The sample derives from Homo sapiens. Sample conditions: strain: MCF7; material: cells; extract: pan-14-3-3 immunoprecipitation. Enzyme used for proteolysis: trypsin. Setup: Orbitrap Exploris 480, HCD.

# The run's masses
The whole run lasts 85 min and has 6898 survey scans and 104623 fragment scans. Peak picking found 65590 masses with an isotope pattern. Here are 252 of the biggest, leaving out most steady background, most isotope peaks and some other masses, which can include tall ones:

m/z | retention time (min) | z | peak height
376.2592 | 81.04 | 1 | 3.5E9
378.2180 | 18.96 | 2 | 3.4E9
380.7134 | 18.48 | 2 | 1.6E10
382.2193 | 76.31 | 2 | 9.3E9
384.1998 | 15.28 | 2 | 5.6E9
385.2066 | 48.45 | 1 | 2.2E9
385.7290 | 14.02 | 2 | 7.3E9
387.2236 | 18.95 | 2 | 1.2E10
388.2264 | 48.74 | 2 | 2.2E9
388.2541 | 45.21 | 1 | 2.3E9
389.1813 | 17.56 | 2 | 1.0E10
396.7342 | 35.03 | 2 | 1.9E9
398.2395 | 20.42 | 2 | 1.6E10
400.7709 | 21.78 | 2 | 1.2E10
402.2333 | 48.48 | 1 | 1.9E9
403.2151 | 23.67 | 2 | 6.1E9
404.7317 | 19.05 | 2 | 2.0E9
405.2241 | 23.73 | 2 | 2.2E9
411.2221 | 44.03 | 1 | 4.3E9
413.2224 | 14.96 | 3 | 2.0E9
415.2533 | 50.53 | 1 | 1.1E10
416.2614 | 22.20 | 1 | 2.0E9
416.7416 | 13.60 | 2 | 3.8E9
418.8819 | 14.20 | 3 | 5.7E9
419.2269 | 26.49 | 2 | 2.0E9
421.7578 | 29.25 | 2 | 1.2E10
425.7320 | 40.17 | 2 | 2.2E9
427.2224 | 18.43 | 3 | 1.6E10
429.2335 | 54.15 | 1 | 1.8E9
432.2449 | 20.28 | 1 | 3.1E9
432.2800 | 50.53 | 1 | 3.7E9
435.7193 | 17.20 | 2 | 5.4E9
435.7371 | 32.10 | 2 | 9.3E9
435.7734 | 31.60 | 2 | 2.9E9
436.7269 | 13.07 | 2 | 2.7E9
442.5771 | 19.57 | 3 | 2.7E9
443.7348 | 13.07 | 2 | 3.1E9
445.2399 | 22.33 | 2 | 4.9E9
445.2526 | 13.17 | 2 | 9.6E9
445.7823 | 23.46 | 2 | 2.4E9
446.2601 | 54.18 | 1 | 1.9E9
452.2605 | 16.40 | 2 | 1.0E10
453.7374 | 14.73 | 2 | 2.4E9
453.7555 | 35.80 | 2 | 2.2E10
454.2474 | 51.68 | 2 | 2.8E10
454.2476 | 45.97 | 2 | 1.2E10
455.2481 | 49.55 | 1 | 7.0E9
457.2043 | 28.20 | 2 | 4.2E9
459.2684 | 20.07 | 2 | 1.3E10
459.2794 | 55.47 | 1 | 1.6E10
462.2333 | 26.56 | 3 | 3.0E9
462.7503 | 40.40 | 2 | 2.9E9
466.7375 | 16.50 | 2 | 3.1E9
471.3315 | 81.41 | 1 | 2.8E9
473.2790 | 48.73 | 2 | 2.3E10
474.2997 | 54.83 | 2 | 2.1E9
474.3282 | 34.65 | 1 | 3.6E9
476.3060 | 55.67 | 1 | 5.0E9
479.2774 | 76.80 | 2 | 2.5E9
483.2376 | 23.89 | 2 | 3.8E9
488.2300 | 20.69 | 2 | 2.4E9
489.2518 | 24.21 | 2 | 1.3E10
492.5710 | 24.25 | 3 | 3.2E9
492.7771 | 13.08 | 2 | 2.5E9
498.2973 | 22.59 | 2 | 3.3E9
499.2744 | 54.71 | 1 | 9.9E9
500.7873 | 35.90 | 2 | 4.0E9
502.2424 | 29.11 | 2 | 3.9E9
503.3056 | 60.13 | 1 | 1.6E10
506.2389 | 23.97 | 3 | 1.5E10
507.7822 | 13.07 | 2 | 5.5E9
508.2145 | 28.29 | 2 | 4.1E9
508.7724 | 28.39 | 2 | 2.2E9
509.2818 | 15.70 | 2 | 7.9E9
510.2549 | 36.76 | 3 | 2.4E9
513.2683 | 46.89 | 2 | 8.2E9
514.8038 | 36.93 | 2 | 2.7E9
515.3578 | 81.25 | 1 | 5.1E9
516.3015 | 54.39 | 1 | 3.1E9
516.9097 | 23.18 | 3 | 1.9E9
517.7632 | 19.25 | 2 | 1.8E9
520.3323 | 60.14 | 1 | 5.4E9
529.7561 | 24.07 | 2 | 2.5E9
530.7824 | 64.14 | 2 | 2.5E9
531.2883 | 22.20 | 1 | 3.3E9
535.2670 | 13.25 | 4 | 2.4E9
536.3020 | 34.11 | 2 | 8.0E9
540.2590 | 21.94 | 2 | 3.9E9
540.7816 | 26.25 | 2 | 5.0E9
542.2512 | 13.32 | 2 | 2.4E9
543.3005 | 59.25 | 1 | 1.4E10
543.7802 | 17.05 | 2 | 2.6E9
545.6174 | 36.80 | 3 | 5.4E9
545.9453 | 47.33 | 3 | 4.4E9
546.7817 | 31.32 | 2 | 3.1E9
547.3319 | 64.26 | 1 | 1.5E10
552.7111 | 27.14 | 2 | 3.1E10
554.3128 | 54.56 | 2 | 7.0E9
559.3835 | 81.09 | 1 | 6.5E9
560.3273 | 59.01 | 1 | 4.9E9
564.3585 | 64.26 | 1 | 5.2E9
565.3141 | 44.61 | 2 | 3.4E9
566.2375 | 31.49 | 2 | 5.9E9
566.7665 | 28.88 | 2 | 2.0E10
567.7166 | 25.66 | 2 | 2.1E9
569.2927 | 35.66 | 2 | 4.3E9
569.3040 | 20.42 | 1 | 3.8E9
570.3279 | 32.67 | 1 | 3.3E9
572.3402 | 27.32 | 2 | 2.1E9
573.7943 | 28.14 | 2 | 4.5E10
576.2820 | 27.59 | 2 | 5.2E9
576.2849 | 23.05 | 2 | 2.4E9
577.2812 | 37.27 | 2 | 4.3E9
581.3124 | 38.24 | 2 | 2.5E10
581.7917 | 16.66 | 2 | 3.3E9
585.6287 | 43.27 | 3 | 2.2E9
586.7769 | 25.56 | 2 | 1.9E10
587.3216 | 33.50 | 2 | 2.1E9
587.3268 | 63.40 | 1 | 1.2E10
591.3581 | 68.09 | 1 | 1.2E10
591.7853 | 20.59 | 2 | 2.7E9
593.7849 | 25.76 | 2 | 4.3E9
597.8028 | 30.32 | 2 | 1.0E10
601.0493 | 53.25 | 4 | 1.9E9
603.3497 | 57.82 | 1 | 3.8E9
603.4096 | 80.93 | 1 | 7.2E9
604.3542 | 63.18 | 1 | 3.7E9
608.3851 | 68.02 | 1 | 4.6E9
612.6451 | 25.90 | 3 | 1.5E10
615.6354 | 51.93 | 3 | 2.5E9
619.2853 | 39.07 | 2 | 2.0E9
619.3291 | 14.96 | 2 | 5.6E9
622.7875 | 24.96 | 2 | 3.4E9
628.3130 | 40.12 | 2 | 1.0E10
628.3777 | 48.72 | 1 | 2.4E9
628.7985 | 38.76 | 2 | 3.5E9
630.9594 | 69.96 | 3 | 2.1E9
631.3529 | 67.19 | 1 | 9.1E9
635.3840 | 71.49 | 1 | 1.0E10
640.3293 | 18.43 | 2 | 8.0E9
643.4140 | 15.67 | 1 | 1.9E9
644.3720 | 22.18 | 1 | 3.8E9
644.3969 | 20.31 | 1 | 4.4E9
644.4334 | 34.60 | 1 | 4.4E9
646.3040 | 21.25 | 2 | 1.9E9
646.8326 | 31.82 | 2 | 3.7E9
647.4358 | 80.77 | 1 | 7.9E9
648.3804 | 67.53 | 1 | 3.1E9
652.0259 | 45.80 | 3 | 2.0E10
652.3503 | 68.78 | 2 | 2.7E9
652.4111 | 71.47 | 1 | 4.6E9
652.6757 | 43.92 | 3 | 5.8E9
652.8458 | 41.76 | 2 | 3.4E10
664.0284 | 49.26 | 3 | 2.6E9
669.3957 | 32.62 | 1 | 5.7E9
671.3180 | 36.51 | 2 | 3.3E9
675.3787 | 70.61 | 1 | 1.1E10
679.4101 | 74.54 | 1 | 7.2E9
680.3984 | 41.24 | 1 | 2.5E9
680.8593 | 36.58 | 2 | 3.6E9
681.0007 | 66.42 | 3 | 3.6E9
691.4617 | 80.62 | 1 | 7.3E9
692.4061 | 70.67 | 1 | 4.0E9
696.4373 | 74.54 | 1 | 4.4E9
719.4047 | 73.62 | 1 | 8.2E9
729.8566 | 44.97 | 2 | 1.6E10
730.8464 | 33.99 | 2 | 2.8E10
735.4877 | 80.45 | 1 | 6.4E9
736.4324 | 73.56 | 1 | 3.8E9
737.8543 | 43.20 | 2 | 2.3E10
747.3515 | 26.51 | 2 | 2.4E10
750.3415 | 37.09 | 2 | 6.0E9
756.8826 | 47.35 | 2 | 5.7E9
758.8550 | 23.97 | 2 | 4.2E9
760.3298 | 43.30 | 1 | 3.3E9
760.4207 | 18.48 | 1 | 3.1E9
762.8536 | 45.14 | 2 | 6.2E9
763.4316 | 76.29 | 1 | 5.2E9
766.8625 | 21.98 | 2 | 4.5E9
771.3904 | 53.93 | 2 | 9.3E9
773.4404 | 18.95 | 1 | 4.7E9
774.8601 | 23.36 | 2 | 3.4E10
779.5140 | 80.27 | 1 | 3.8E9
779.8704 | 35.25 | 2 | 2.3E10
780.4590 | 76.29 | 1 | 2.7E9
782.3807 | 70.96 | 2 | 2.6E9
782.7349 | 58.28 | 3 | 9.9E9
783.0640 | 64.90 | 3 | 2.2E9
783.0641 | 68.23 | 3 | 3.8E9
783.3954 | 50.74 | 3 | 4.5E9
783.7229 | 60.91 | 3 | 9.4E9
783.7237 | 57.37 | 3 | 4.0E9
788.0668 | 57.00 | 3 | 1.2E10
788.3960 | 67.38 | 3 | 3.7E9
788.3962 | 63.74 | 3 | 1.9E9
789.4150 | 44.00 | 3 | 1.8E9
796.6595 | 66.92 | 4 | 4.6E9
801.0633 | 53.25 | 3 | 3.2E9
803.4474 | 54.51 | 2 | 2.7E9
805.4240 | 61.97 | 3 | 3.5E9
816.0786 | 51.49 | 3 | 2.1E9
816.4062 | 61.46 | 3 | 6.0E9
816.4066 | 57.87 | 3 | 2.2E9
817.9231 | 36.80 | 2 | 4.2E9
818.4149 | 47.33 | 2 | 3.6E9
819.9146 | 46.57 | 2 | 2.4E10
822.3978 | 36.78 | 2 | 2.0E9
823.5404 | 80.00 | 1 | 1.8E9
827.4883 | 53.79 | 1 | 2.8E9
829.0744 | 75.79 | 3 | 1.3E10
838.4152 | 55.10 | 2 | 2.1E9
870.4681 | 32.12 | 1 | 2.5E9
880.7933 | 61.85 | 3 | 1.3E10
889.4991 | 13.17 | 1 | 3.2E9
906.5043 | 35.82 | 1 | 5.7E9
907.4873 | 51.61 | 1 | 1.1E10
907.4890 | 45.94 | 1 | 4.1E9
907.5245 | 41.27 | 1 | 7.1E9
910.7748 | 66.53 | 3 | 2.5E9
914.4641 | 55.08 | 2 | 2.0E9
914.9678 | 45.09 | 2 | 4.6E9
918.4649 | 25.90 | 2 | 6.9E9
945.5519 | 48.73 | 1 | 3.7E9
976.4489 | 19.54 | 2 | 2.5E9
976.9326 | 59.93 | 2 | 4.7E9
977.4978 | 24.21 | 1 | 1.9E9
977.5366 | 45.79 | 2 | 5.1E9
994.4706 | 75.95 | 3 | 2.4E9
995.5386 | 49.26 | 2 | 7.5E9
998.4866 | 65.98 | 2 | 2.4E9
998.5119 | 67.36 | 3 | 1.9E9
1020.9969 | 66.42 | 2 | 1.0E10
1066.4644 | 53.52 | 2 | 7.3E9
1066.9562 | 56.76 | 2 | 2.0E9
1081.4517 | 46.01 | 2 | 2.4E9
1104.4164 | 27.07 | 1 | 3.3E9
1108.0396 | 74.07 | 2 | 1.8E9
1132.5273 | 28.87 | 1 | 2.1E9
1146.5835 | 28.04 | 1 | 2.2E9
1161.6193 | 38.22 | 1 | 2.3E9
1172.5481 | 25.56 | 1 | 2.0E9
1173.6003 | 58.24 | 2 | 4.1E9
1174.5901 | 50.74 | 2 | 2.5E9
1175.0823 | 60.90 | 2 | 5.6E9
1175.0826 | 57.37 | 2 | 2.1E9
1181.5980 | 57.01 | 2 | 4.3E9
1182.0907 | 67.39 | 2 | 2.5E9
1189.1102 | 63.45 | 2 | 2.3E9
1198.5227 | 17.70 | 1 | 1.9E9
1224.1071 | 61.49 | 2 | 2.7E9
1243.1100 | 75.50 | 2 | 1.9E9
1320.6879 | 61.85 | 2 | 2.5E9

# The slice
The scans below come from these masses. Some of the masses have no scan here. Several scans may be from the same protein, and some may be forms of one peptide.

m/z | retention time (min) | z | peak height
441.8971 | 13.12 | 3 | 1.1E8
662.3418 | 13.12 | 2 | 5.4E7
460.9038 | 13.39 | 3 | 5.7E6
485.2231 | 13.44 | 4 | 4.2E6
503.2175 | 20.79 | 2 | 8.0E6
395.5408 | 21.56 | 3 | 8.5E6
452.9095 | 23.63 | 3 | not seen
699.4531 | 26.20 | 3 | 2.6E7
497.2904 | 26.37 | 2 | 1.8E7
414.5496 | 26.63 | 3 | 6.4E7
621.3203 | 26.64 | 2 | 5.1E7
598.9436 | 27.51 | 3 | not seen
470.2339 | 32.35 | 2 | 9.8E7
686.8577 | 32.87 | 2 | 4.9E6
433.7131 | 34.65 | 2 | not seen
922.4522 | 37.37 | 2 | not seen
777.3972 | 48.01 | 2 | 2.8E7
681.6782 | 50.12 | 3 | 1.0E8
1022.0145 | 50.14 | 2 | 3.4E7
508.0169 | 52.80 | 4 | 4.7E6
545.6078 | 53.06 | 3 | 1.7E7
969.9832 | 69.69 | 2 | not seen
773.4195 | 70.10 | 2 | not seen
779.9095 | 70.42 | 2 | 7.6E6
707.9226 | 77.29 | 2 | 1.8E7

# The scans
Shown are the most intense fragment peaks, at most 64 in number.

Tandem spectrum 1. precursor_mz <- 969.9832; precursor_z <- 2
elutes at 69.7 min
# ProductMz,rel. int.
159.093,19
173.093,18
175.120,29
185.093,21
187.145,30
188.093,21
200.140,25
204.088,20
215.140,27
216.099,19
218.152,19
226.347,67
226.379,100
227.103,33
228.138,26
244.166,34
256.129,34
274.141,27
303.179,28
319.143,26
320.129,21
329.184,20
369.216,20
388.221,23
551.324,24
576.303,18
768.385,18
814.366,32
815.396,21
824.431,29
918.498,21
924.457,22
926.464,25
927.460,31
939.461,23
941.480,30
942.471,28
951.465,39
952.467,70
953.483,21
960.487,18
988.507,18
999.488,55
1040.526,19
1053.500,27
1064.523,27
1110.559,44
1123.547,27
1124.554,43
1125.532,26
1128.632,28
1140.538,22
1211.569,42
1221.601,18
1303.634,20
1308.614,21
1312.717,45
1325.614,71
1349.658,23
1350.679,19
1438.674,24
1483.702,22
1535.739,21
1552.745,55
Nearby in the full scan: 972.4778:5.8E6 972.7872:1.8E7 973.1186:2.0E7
Match: TATINLNSANDSWFGSLK, probability 0.99
From: Tight junction protein 2 (TJP2, Q9UDY2)
Ion assignments: Imm-W at 159.093 | b2+ at 173.093 | b3-H2O+ at 256.129 | b3+ at 274.141 | internal TIN at 329.184 | b4-H2O+ at 369.216 | y5+ at 551.324 | y7+ at 824.431 | y8+ at 939.461 | y9+ at 1053.500 | y10+ at 1124.554 | y11+ at 1211.569 | y12+ at 1325.614 | y13+ at 1438.674 | b14+ at 1535.739 | y14+ at 1552.745

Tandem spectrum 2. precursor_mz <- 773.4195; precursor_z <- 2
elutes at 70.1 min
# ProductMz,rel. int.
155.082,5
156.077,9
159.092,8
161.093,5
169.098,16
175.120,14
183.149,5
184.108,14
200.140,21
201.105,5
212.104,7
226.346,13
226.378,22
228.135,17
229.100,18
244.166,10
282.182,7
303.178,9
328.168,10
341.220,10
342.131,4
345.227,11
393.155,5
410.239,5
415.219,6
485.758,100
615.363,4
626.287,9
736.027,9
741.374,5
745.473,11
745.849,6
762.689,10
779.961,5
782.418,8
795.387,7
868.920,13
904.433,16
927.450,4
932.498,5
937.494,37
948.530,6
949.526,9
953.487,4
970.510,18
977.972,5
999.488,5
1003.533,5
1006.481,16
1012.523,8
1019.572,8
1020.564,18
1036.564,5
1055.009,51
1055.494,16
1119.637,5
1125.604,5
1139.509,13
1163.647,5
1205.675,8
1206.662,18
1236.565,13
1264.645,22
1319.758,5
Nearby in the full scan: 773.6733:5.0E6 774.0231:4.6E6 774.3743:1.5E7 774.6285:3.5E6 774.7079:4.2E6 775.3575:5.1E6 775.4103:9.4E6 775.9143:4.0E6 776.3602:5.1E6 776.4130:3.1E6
Match: APIPMVPVGGIQMVH, probability 0.85
From: Transcription factor HIVEP2 (HIVEP2, P31629)
Ion assignments: y1+ at 156.077 | b2+ at 169.098 | b3+ at 282.182 | y7+ at 741.374 | y9+ at 937.494 | y10+ at 1036.564 | y12+ at 1264.645

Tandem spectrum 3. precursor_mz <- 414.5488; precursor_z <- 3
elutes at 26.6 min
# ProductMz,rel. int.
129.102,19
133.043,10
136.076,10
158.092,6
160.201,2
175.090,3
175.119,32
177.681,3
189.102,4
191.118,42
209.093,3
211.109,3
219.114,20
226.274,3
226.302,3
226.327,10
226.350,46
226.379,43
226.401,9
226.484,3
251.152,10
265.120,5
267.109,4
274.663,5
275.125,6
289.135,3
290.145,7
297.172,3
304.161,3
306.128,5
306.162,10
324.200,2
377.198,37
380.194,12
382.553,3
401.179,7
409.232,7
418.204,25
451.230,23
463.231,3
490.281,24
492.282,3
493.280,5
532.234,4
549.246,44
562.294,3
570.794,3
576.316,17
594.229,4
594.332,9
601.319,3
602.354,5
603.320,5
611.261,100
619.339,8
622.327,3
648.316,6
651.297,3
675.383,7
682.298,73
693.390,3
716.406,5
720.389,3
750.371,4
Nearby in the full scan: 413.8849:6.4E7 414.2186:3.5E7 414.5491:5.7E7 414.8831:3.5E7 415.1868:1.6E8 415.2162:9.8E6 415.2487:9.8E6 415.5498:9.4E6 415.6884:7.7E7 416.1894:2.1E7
Match: LHELTVMQDR, probability 0.99
From: Kinesin-1 heavy chain (KIF5B, P33176)
Ion assignments: y1-NH3+ at 158.092 | y1+ at 175.119 | b2+ at 251.152 | y4++ at 275.125 | y2+ at 290.145 | b3+ at 380.194 | y3-NH3+ at 401.179 | y3+ at 418.204 | b4+ at 493.280 | y4+ at 549.246 | b5-H2O+ at 576.316 | b5+ at 594.332 | y5+ at 648.316 | b6-H2O+ at 675.383 | b6+ at 693.390

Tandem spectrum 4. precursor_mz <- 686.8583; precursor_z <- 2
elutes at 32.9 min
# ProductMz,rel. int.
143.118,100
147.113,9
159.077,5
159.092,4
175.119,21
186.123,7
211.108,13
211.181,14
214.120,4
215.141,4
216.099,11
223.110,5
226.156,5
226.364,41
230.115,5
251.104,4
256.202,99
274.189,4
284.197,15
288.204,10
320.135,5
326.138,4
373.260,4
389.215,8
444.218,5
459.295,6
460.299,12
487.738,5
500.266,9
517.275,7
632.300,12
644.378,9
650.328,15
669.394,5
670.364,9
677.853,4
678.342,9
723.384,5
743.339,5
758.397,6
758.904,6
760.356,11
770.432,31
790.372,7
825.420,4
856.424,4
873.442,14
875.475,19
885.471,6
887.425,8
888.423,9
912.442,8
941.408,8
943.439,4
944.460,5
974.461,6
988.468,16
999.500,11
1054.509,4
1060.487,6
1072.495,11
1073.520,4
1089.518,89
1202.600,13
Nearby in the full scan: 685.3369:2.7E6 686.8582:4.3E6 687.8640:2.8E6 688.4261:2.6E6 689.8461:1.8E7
Match: (cam)-LITDLQDQNQK, probability 0.80
From: Kinesin-1 heavy chain (KIF5B, P33176), if the peptide is right
Ion assignments: a1+ at 143.118 | y1+ at 147.113 | internal IT at 215.141 | a2+ at 256.202 | b2+ at 284.197 | y3+ at 389.215 | b4+ at 500.266 | y4+ at 517.275 | y5+ at 632.300 | p-H2O++ at 677.853 | p-NH3++ at 678.342 | y6-NH3+ at 743.339 | y6+ at 760.356 | y7+ at 873.442 | y8+ at 988.468 | y9-NH3+ at 1072.495 | y9+ at 1089.518 | y10+ at 1202.600

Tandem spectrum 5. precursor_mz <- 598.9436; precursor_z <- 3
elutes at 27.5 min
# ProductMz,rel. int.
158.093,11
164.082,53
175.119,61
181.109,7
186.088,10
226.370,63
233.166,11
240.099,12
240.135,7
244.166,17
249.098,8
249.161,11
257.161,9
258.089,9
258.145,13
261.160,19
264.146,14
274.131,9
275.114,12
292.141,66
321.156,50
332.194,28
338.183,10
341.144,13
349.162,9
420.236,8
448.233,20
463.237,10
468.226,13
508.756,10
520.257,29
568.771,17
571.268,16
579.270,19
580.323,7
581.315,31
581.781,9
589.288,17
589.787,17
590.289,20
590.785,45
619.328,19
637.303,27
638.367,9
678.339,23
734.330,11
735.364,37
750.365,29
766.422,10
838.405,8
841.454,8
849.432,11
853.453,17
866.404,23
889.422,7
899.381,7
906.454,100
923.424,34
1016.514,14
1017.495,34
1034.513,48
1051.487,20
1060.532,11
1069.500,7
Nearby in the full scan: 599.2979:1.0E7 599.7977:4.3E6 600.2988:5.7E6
Match: EQTYPC(cam)YSGASGLHPK, probability 0.90
From: Transcription factor HIVEP2 (HIVEP2, P31629)
Ion assignments: b2-H2O+ at 240.099 | y2+ at 244.166 | b3-H2O+ at 341.144 | y12++ at 637.303 | y6+ at 638.367 | y8+ at 766.422 | y9+ at 853.453 | y10+ at 1016.514

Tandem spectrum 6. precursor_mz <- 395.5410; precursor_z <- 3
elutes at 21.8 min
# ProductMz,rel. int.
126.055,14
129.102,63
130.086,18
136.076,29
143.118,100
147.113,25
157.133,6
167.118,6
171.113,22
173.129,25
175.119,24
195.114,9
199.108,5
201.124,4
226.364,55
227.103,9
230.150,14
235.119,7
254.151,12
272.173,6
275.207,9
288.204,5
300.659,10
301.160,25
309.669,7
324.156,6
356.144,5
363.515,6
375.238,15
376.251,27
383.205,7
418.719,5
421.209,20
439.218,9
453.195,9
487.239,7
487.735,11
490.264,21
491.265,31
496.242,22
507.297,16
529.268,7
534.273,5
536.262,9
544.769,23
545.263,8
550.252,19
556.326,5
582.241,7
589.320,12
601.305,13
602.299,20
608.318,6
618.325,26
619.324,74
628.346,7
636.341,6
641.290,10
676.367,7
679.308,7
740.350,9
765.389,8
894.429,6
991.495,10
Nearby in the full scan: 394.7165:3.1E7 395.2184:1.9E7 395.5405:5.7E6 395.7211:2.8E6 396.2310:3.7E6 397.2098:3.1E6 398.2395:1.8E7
Match: LPPHVSDYTR, probability 0.90
From: Mitogen-activated protein kinase kinase kinase 2 (MAP3K2, Q9Y2U5)
Ion assignments: Imm-Y at 136.076 | y1+ at 175.119 | y7++ at 439.218 | y8++ at 487.735 | y9++ at 536.262 | y5+ at 641.290 | y6+ at 740.350

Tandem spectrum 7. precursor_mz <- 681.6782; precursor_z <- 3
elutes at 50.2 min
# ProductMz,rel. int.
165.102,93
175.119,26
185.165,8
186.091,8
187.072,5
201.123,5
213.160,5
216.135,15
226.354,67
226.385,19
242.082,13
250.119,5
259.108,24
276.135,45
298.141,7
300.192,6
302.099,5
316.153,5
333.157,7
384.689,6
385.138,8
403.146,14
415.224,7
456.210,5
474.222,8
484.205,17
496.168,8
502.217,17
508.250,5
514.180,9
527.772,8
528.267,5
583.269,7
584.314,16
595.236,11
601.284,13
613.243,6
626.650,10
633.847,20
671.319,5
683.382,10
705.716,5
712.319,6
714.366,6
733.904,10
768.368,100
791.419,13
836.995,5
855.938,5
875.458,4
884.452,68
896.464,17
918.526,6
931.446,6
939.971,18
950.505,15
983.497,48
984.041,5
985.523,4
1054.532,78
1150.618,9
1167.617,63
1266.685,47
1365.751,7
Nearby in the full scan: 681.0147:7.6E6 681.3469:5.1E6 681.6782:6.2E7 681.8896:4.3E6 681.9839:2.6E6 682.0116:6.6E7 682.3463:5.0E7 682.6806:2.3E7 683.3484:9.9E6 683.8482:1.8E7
Match: FQGEDTVVIASKPYAFDR, probability 0.99
From: Kinesin-1 heavy chain (KIF5B, P33176)
Ion assignments: y1+ at 175.119 | internal VI-CO at 185.165 | internal GE at 187.072 | internal TV at 201.123 | internal VI at 213.160 | internal SK at 216.135 | b2-NH3+ at 259.108 | b2+ at 276.135 | internal DTV-H2O at 298.141 | internal TVV at 300.192 | internal GED at 302.099 | internal DTV at 316.153 | b3+ at 333.157 | y6++ at 384.689 | internal GEDT at 403.146 | y4+ at 508.250 | y9++ at 527.772 | y10++ at 584.314 | y11++ at 633.847 | y5+ at 671.319 | y12++ at 683.382 | y13++ at 733.904 | y6+ at 768.368 | y14++ at 791.419 | y15++ at 855.938 | y16++ at 884.452 | y7+ at 896.464 | y17-NH3++ at 939.971 | y8+ at 983.497 | y9+ at 1054.532 | y10+ at 1167.617 | y11+ at 1266.685 | y12+ at 1365.751

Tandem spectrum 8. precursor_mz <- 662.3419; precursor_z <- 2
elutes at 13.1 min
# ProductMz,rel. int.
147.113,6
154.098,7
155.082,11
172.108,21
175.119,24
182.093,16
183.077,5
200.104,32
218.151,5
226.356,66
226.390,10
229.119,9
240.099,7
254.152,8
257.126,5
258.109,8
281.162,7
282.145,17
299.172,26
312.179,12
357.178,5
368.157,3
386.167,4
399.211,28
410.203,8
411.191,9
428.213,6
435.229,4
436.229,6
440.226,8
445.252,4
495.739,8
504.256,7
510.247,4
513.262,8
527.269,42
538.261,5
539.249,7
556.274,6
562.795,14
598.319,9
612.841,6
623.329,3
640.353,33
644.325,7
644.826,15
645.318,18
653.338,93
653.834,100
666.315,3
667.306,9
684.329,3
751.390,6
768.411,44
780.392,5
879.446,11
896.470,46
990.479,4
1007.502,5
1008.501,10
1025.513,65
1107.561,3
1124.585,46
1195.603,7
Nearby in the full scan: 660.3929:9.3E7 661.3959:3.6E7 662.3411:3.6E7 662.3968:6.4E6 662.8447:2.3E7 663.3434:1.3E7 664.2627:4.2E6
Match: QAVEQQIQSHR, probability 0.99
From: Kinesin-1 heavy chain (KIF5B, P33176)
Ion assignments: a2+ at 172.108 | y1+ at 175.119 | b2-H2O+ at 182.093 | b2-NH3+ at 183.077 | b2+ at 200.104 | internal VE at 229.119 | internal EQ-H2O at 240.099 | internal QQ at 257.126 | internal EQ at 258.109 | b3-H2O+ at 281.162 | b3-NH3+ at 282.145 | b3+ at 299.172 | y2+ at 312.179 | internal VEQ at 357.178 | internal EQQ-H2O at 368.157 | internal EQQ at 386.167 | y3+ at 399.211 | b4-H2O+ at 410.203 | b4-NH3+ at 411.191 | b4+ at 428.213 | y7-NH3++ at 440.226 | y8-H2O++ at 504.256 | y4-NH3+ at 510.247 | y8++ at 513.262 | y4+ at 527.269 | b5-H2O+ at 538.261 | b5-NH3+ at 539.249 | b5+ at 556.274 | y9++ at 562.795 | y10++ at 598.319 | y5-NH3+ at 623.329 | y5+ at 640.353 | p-H2O++ at 653.338 | p-NH3++ at 653.834 | b6-H2O+ at 666.315 | b6-NH3+ at 667.306 | b6+ at 684.329 | y6-NH3+ at 751.390 | y6+ at 768.411 | b7-NH3+ at 780.392 | y7-NH3+ at 879.446 | y7+ at 896.470 | y8-H2O+ at 1007.502 | y8+ at 1025.513 | y9-NH3+ at 1107.561 | y9+ at 1124.585

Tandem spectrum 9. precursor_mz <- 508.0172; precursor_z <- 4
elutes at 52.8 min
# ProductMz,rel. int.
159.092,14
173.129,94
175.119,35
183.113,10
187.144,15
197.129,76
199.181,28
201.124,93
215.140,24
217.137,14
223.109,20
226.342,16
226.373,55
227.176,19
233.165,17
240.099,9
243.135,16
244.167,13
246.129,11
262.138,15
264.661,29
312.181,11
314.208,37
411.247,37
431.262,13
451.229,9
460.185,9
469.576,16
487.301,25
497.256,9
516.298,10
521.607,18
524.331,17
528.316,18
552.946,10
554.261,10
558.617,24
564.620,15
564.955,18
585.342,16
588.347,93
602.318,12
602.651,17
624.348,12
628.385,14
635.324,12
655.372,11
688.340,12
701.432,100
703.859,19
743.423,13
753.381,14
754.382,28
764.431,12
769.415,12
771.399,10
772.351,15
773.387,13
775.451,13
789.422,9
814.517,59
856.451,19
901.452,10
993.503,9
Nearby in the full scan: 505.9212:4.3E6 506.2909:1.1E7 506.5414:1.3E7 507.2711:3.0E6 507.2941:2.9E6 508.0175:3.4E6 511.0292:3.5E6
Match: (pyro)-QILEGVHYLHSNMIVHR, probability 0.99
From: Mitogen-activated protein kinase kinase kinase 2 (MAP3K2, Q9Y2U5)
Ion assignments: y1+ at 175.119 | a2+ at 197.129 | y2+ at 312.181 | y3+ at 411.247 | y11+++ at 469.576 | y8++ at 497.256 | y13+++ at 521.607 | y4+ at 524.331 | y14+++ at 564.620 | y14+++ iso1 at 564.955 | y15+++ at 602.318 | y15+++ iso1 at 602.651 | y10++ at 635.324 | y5+ at 655.372 | y11++ at 703.859 | y6+ at 769.415 | y13-NH3++ at 773.387 | y7+ at 856.451 | y8+ at 993.503

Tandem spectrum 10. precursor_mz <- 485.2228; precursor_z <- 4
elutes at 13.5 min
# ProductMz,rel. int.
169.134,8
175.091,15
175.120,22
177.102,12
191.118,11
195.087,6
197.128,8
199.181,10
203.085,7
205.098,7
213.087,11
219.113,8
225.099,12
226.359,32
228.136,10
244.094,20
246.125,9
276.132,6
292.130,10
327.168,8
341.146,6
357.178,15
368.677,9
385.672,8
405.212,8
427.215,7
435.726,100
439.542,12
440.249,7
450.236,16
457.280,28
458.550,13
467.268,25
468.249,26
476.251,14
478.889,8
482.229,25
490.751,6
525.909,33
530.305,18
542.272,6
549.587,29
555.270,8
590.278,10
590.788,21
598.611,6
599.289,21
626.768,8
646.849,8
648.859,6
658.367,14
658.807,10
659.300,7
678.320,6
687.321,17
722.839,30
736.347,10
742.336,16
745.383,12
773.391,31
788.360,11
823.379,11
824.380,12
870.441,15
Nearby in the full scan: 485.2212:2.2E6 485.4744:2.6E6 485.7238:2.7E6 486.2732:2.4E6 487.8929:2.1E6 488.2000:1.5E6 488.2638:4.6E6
Match: SGFAMAGHENLSHGHTER, probability 0.99
From: Transcription factor HIVEP2 (HIVEP2, P31629)
Ion assignments: y1+ at 175.120 | y6+++ at 246.125 | b3+ at 292.130 | internal ENL at 357.178 | y6++ at 368.677 | y3+ at 405.212 | y11+++ at 439.542 | y12+++ at 458.550 | y13+++ at 482.229 | y14+++ at 525.909 | y4+ at 542.272 | y15+++ at 549.587 | y10++ at 590.278 | y16+++ at 598.611 | y5+ at 599.289 | y11++ at 658.807 | y12-H2O++ at 678.320 | y12++ at 687.321 | y13++ at 722.839 | y6+ at 736.347 | y14++ at 788.360 | y7+ at 823.379
Probably co-isolated: VPDQGAAGVR (2+, m/z 485.26): b2+ at 197.128 | y6+ at 530.305 | y7+ at 658.367 | y8+ at 773.391 | y9+ at 870.441

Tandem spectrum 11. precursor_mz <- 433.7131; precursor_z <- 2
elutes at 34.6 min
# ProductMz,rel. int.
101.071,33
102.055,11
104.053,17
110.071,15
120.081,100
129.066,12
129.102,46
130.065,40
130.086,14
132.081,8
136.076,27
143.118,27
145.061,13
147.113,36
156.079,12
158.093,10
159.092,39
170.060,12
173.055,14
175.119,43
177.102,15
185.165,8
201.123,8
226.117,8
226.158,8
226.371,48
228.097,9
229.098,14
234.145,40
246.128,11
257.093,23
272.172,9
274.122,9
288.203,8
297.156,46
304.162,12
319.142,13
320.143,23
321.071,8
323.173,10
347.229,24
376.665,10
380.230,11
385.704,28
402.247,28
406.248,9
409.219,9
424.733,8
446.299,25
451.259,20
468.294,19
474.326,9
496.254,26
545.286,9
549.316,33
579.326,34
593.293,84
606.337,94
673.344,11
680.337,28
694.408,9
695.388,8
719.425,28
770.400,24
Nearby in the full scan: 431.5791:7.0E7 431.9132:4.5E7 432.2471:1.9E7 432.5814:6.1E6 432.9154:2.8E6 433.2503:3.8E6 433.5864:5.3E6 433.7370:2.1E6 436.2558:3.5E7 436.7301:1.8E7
Match: WSPSFSR, probability 0.98
From: Rho guanine nucleotide exchange factor 28 (ARHGEF28, Q8N1W1)
Ion assignments: Imm-F at 120.081 | y1-NH3+ at 158.093 | Imm-W at 159.092 | y1+ at 175.119 | a2+ at 246.128 | b2+ at 274.122 | y5++ at 297.156 | y3+ at 409.219 | y4+ at 496.254 | y5+ at 593.293 | y6+ at 680.337
Probably co-isolated: KPPGAQLGFNIR (3+, m/z 433.25): b2+ at 226.158 | y2+ at 288.203 | b4+ at 380.230 | y3+ at 402.247 | y4+ at 549.316 | b6+ at 579.326 | y5+ at 606.337 | y6+ at 719.425

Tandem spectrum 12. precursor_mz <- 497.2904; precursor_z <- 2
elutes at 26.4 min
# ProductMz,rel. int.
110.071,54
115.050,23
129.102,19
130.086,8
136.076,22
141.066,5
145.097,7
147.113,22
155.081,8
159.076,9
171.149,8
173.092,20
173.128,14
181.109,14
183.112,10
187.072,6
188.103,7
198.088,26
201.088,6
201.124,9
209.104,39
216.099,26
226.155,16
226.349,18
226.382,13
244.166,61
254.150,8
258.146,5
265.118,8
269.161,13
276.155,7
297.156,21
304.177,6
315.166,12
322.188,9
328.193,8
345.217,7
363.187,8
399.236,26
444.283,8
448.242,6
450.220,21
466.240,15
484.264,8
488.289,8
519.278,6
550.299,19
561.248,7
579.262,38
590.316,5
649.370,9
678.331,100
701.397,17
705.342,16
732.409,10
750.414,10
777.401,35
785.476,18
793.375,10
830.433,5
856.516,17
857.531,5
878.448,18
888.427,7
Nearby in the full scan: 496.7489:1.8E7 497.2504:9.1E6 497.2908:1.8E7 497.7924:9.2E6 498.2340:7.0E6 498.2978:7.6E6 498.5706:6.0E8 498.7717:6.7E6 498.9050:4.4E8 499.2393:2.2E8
Match: HALLDVTPK, probability 0.99
From: Tight junction protein 2 (TJP2, Q9UDY2)
Ion assignments: Imm-H at 110.071 | y1-H2O+ at 129.102 | y1-NH3+ at 130.086 | y1+ at 147.113 | a2+ at 181.109 | b2+ at 209.104 | y2-H2O+ at 226.155 | y2+ at 244.166 | b3-H2O+ at 304.177 | b3+ at 322.188 | y3+ at 345.217 | y4+ at 444.283 | p-H2O++ at 488.289 | b5+ at 550.299 | b6+ at 649.370 | b7-H2O+ at 732.409 | b7+ at 750.414 | y7+ at 785.476 | y8+ at 856.516

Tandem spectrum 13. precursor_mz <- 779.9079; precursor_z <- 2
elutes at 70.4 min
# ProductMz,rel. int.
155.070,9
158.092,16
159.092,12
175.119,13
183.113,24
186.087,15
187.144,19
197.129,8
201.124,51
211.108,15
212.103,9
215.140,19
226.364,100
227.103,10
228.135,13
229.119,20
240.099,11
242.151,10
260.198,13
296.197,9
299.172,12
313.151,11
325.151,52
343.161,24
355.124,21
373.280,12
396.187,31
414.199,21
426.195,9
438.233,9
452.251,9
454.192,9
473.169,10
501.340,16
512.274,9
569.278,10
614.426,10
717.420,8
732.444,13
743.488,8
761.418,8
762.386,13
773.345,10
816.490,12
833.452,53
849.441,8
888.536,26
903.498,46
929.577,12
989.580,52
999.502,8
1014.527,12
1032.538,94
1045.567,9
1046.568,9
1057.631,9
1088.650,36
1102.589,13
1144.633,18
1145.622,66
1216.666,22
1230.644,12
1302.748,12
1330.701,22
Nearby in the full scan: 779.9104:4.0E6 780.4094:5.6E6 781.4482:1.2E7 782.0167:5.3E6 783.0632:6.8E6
Match: EVNALEC(cam)EIQLLK, probability 0.99
From: Mitogen-activated protein kinase kinase kinase 2 (MAP3K2, Q9Y2U5)
Ion assignments: internal NA-CO at 158.092 | internal NA at 186.087 | a2+ at 201.124 | b2-H2O+ at 211.108 | b2+ at 229.119 | internal IQ at 242.151 | y2+ at 260.198 | internal NAL at 299.172 | b3-H2O+ at 325.151 | b3+ at 343.161 | y3+ at 373.280 | b4-H2O+ at 396.187 | b4+ at 414.199 | y7++ at 452.251 | y4+ at 501.340 | y5+ at 614.426 | y7+ at 903.498 | y8-H2O+ at 1014.527 | y8+ at 1032.538 | y9+ at 1145.622 | y10+ at 1216.666 | y11+ at 1330.701

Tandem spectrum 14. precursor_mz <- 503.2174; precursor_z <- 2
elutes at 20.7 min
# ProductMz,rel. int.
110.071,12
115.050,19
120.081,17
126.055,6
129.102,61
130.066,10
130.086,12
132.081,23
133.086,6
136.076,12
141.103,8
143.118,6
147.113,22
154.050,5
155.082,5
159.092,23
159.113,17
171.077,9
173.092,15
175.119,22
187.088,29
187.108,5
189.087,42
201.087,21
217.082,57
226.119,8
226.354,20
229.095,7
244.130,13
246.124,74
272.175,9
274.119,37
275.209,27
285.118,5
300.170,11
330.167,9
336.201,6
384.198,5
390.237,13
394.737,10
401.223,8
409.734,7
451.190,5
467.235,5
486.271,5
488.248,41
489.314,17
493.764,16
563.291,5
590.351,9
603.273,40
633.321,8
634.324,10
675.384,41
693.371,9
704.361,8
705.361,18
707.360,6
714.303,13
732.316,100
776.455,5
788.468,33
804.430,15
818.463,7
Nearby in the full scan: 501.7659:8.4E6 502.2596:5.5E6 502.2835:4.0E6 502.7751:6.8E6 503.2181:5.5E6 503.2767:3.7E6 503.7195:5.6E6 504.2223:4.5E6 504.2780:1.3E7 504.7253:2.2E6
Match: SWEDSPER, probability 0.98
From: Tight junction protein 2 (TJP2, Q9UDY2)
Ion assignments: Imm-W at 159.092 | y1+ at 175.119 | a2+ at 246.124 | b2+ at 274.119 | y7-NH3++ at 451.190 | y4+ at 488.248 | y5+ at 603.273 | y6-H2O+ at 714.303 | y6+ at 732.316
Probably co-isolated: SELWVDKK (2+, m/z 502.77): y1+ at 147.113 | b2+ at 217.082 | y2+ at 275.209 | b3+ at 330.167 | y3+ at 390.237 | y5+ at 675.384 | y6+ at 788.468

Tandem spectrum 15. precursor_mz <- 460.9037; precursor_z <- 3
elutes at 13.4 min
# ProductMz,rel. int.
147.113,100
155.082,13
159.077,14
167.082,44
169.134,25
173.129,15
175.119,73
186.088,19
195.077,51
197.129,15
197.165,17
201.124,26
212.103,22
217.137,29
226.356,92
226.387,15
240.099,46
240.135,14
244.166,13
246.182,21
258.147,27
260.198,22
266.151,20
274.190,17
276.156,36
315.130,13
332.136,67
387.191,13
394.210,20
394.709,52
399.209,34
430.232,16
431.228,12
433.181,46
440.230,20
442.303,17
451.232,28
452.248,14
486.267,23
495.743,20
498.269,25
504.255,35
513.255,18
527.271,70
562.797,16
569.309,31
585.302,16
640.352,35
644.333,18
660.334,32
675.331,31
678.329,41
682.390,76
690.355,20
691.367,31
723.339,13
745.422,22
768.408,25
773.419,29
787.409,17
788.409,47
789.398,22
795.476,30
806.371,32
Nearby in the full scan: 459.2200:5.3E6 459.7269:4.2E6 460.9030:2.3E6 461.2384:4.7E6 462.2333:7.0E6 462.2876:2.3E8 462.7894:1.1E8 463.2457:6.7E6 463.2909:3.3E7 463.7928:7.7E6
Against scan 8, this peptide measures about 57.02 Da heavier. Recurring here: that scan's y1+, y3+, y4+, y5+, y6+, y8++ and y9++.
Match: (cam)-QAVEQQIQSHR, probability 0.80
From: Kinesin-1 heavy chain (KIF5B, P33176), if the peptide is right
Ion assignments: y1+ at 175.119 | b1+ at 186.088 | b2-NH3+ at 240.099 | y3+ at 399.209 | y7-NH3++ at 440.230 | internal QQIQ at 498.269 | y8-H2O++ at 504.255 | y8++ at 513.255 | y4+ at 527.271 | y9++ at 562.797 | y5+ at 640.352 | b6-H2O+ at 723.339 | y6+ at 768.408

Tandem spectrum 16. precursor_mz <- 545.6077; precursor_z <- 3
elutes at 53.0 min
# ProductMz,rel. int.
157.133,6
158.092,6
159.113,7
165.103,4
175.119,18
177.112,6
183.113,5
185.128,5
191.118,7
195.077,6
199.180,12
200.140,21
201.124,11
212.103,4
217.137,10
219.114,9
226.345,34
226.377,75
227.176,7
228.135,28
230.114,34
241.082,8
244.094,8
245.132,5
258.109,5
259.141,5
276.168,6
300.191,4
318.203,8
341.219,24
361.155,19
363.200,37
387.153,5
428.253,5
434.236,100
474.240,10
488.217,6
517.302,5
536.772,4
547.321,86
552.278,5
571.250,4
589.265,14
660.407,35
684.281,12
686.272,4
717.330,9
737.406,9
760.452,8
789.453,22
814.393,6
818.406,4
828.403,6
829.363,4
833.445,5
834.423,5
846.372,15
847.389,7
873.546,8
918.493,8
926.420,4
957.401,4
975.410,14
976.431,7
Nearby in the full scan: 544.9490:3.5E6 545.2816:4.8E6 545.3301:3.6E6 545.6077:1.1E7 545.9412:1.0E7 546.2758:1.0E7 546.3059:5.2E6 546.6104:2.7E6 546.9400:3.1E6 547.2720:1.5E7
Match: TQMLDQEELLASTR, probability 0.99
From: Kinesin-1 heavy chain (KIF5B, P33176)
Ion assignments: internal LA-CO at 157.133 | y1-NH3+ at 158.092 | y1+ at 175.119 | internal LA at 185.128 | internal LL-CO at 199.180 | b2-H2O+ at 212.103 | internal ML-CO at 217.137 | internal LL at 227.176 | b2+ at 230.114 | internal DQ at 244.094 | internal ML at 245.132 | internal QE at 258.109 | y2-NH3+ at 259.141 | y2+ at 276.168 | b3+ at 361.155 | y3+ at 363.200 | internal QEE at 387.153 | y4+ at 434.236 | b4+ at 474.240 | internal QMLD at 488.217 | y5+ at 547.321 | b5-H2O+ at 571.250 | b5+ at 589.265 | y6+ at 660.407 | b6+ at 717.330 | y7+ at 789.453 | b7+ at 846.372 | y8+ at 918.493 | b8-H2O+ at 957.401 | b8+ at 975.410

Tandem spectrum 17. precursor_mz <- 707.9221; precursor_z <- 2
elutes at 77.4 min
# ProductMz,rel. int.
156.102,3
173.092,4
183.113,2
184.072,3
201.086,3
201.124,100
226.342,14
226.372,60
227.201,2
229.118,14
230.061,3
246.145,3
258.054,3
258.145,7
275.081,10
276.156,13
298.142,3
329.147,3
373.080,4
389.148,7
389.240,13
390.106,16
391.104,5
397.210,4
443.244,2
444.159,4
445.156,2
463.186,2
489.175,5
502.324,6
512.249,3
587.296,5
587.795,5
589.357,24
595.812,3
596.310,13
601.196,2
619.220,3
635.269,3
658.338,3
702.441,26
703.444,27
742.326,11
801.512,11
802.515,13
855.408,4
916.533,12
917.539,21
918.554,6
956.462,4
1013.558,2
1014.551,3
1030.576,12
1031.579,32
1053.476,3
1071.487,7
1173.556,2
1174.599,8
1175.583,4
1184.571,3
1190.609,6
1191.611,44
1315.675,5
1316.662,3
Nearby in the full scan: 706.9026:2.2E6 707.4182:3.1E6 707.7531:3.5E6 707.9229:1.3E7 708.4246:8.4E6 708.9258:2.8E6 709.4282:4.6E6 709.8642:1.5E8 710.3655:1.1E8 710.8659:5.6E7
Match: not identified

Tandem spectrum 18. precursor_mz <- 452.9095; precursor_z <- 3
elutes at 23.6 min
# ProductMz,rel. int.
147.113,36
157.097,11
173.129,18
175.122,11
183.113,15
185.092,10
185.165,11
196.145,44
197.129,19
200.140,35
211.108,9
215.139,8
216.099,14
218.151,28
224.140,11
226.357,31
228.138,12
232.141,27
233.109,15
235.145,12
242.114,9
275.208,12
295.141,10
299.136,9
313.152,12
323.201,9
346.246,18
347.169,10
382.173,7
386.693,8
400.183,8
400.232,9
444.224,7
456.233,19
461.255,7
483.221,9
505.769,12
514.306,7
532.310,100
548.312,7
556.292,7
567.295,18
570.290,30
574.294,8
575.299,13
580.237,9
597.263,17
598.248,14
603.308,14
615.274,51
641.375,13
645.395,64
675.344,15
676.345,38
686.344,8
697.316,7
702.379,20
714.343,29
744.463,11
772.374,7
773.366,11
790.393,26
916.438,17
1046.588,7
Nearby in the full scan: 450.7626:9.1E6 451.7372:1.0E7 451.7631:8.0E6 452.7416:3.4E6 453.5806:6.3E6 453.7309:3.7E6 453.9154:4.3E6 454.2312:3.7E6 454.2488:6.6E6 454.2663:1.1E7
Match: QISSLRD(-h2o)EVEAK, probability 0.10; alternatively QIS(-h2o)SLRDEVEAK, probability 0.10; alternatively QISS(-h2o)LRDEVEAK, probability 0.10
From: Kinesin-1 heavy chain (KIF5B, P33176), if the peptide is right
Ion assignments (top candidate): y1+ at 147.113 | y2-H2O+ at 200.140 | y2+ at 218.151 | b2-H2O+ at 224.140 | b8++ at 456.233 | b9++ at 505.769 | b10++ at 570.290 | y5+ at 575.299

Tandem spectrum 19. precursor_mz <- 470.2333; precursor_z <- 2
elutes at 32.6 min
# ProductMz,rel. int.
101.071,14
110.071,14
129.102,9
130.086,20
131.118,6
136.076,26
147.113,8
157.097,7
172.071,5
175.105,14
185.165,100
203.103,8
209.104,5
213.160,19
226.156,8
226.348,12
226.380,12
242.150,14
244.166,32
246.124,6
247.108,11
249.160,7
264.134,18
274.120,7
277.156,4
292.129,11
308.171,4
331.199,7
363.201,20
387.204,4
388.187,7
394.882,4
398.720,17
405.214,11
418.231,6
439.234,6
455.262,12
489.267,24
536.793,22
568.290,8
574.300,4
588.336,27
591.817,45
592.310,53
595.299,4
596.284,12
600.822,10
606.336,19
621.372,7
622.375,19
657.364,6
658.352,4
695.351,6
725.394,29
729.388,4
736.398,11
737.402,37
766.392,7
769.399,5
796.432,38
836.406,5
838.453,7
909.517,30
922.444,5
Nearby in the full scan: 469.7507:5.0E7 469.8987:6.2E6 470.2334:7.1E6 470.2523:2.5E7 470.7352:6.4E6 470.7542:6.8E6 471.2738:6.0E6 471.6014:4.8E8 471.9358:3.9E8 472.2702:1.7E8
Match: none found

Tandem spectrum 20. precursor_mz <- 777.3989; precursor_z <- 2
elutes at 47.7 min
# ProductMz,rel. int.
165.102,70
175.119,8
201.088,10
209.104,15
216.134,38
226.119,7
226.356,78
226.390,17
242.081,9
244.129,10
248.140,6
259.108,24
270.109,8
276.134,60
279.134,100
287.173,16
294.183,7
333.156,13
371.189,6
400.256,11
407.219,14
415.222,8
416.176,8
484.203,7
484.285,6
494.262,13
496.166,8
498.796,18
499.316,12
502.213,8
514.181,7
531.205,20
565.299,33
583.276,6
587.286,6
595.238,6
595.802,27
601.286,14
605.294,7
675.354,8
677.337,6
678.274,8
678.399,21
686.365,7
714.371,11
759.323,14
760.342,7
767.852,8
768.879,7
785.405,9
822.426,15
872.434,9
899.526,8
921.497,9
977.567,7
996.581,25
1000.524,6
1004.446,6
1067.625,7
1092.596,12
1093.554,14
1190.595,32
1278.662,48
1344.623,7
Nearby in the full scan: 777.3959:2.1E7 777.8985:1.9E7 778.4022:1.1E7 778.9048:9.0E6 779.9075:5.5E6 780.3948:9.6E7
Relative to scan 7, this peptide measures about 489.23 Da lighter. Recurring here: that scan's b2+ and b3+. Shifted by that mass: that scan's y6+ to 279.134 (y2+ here), y8+ to 494.262 (y4+ here), y9+ to 565.299 (y5+ here).
Match: FQGEDTVVIASKPY, probability 0.99
From: Kinesin-1 heavy chain (KIF5B, P33176)
Ion assignments: a2+ at 248.140 | b2-NH3+ at 259.108 | b2+ at 276.134 | y2+ at 279.134 | internal ASK at 287.173 | b3+ at 333.156 | internal IASK at 400.256 | internal DTVV at 415.222 | y4+ at 494.262 | y5+ at 565.299 | b6+ at 678.274 | p-NH3++ at 768.879 | y9+ at 977.567 | y10+ at 1092.596 | y12+ at 1278.662

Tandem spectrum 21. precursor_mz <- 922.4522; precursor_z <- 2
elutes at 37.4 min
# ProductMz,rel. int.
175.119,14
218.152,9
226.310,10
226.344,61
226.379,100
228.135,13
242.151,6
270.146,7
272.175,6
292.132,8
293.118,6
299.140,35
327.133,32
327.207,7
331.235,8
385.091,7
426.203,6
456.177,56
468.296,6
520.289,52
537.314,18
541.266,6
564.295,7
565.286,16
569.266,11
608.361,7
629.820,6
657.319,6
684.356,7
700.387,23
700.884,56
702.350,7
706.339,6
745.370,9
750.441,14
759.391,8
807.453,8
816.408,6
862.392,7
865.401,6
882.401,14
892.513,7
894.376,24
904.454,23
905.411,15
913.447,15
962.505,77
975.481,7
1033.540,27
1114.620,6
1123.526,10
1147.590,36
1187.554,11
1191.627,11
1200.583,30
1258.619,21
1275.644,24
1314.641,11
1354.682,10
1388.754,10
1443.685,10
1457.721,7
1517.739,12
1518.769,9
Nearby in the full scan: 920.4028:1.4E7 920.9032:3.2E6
Match: STVIENPGALC(cam)SPQSQR, probability 0.90
From: Tyrosine-protein kinase FRK (FRK, P42685)
Ion assignments: y1+ at 175.119 | b3-H2O+ at 270.146 | y6-H2O+ at 684.356 | y6+ at 702.350 | y7+ at 862.392 | p-H2O++ at 913.447 | y8+ at 975.481 | y11+ at 1200.583 | y12+ at 1314.641 | y13+ at 1443.685

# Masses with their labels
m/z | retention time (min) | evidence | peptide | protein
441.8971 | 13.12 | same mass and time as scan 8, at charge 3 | QAVEQQIQSHR | KIF5B
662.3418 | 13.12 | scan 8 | QAVEQQIQSHR | KIF5B
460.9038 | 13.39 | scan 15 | (cam)-QAVEQQIQSHR (uncertain) | KIF5B, if the peptide is right
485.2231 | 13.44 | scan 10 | SGFAMAGHENLSHGHTER | HIVEP2
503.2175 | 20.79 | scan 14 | SWEDSPER | TJP2
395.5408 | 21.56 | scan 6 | LPPHVSDYTR | MAP3K2
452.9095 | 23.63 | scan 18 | QISSLRD(-h2o)EVEAK (only a guess) | KIF5B, if the peptide is right
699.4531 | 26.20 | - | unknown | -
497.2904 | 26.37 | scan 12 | HALLDVTPK | TJP2
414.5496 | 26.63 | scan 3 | LHELTVMQDR | KIF5B
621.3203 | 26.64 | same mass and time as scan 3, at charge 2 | LHELTVMQDR | KIF5B
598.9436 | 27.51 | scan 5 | EQTYPC(cam)YSGASGLHPK | HIVEP2
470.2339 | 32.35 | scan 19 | unknown | -
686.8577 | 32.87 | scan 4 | (cam)-LITDLQDQNQK (uncertain) | KIF5B, if the peptide is right
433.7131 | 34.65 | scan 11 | WSPSFSR | ARHGEF28
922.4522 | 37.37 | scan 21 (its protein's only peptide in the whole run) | STVIENPGALC(cam)SPQSQR | FRK (rests on one peptide)
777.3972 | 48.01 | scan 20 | FQGEDTVVIASKPY | KIF5B
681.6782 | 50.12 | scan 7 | FQGEDTVVIASKPYAFDR | KIF5B
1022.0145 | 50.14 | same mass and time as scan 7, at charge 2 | FQGEDTVVIASKPYAFDR | KIF5B
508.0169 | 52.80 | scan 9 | (pyro)-QILEGVHYLHSNMIVHR | MAP3K2
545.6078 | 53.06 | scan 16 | TQMLDQEELLASTR | KIF5B
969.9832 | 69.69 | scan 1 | TATINLNSANDSWFGSLK | TJP2
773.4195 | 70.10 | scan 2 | APIPMVPVGGIQMVH | HIVEP2
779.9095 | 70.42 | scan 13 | EVNALEC(cam)EIQLLK | MAP3K2
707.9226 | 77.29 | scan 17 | unknown | -

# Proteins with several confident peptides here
- Scans 1, 12 and 14: 3 peptides of Tight junction protein 2 (TJP2, Q9UDY2). These scans cover residues 170-177, 788-796 and 855-872 of its 1190 residues.
- Scans 2, 5 and 10: 3 peptides of Transcription factor HIVEP2 (HIVEP2, P31629). These scans cover residues 740-757, 1276-1291 and 2224-2238 of its 2446 residues.
- Scans 3, 7, 8, 16 and 20: 5 peptides of Kinesin-1 heavy chain (KIF5B, P33176). These scans cover residues 33-50, 451-464, 699-709 and 765-774 of its 963 residues. Scans 4, 15 and 18 may belong here too.
- Scans 6, 9 and 13: 3 peptides of Mitogen-activated protein kinase kinase kinase 2 (MAP3K2, Q9Y2U5). These scans cover residues 399-411, 466-482 and 582-591 of its 619 residues.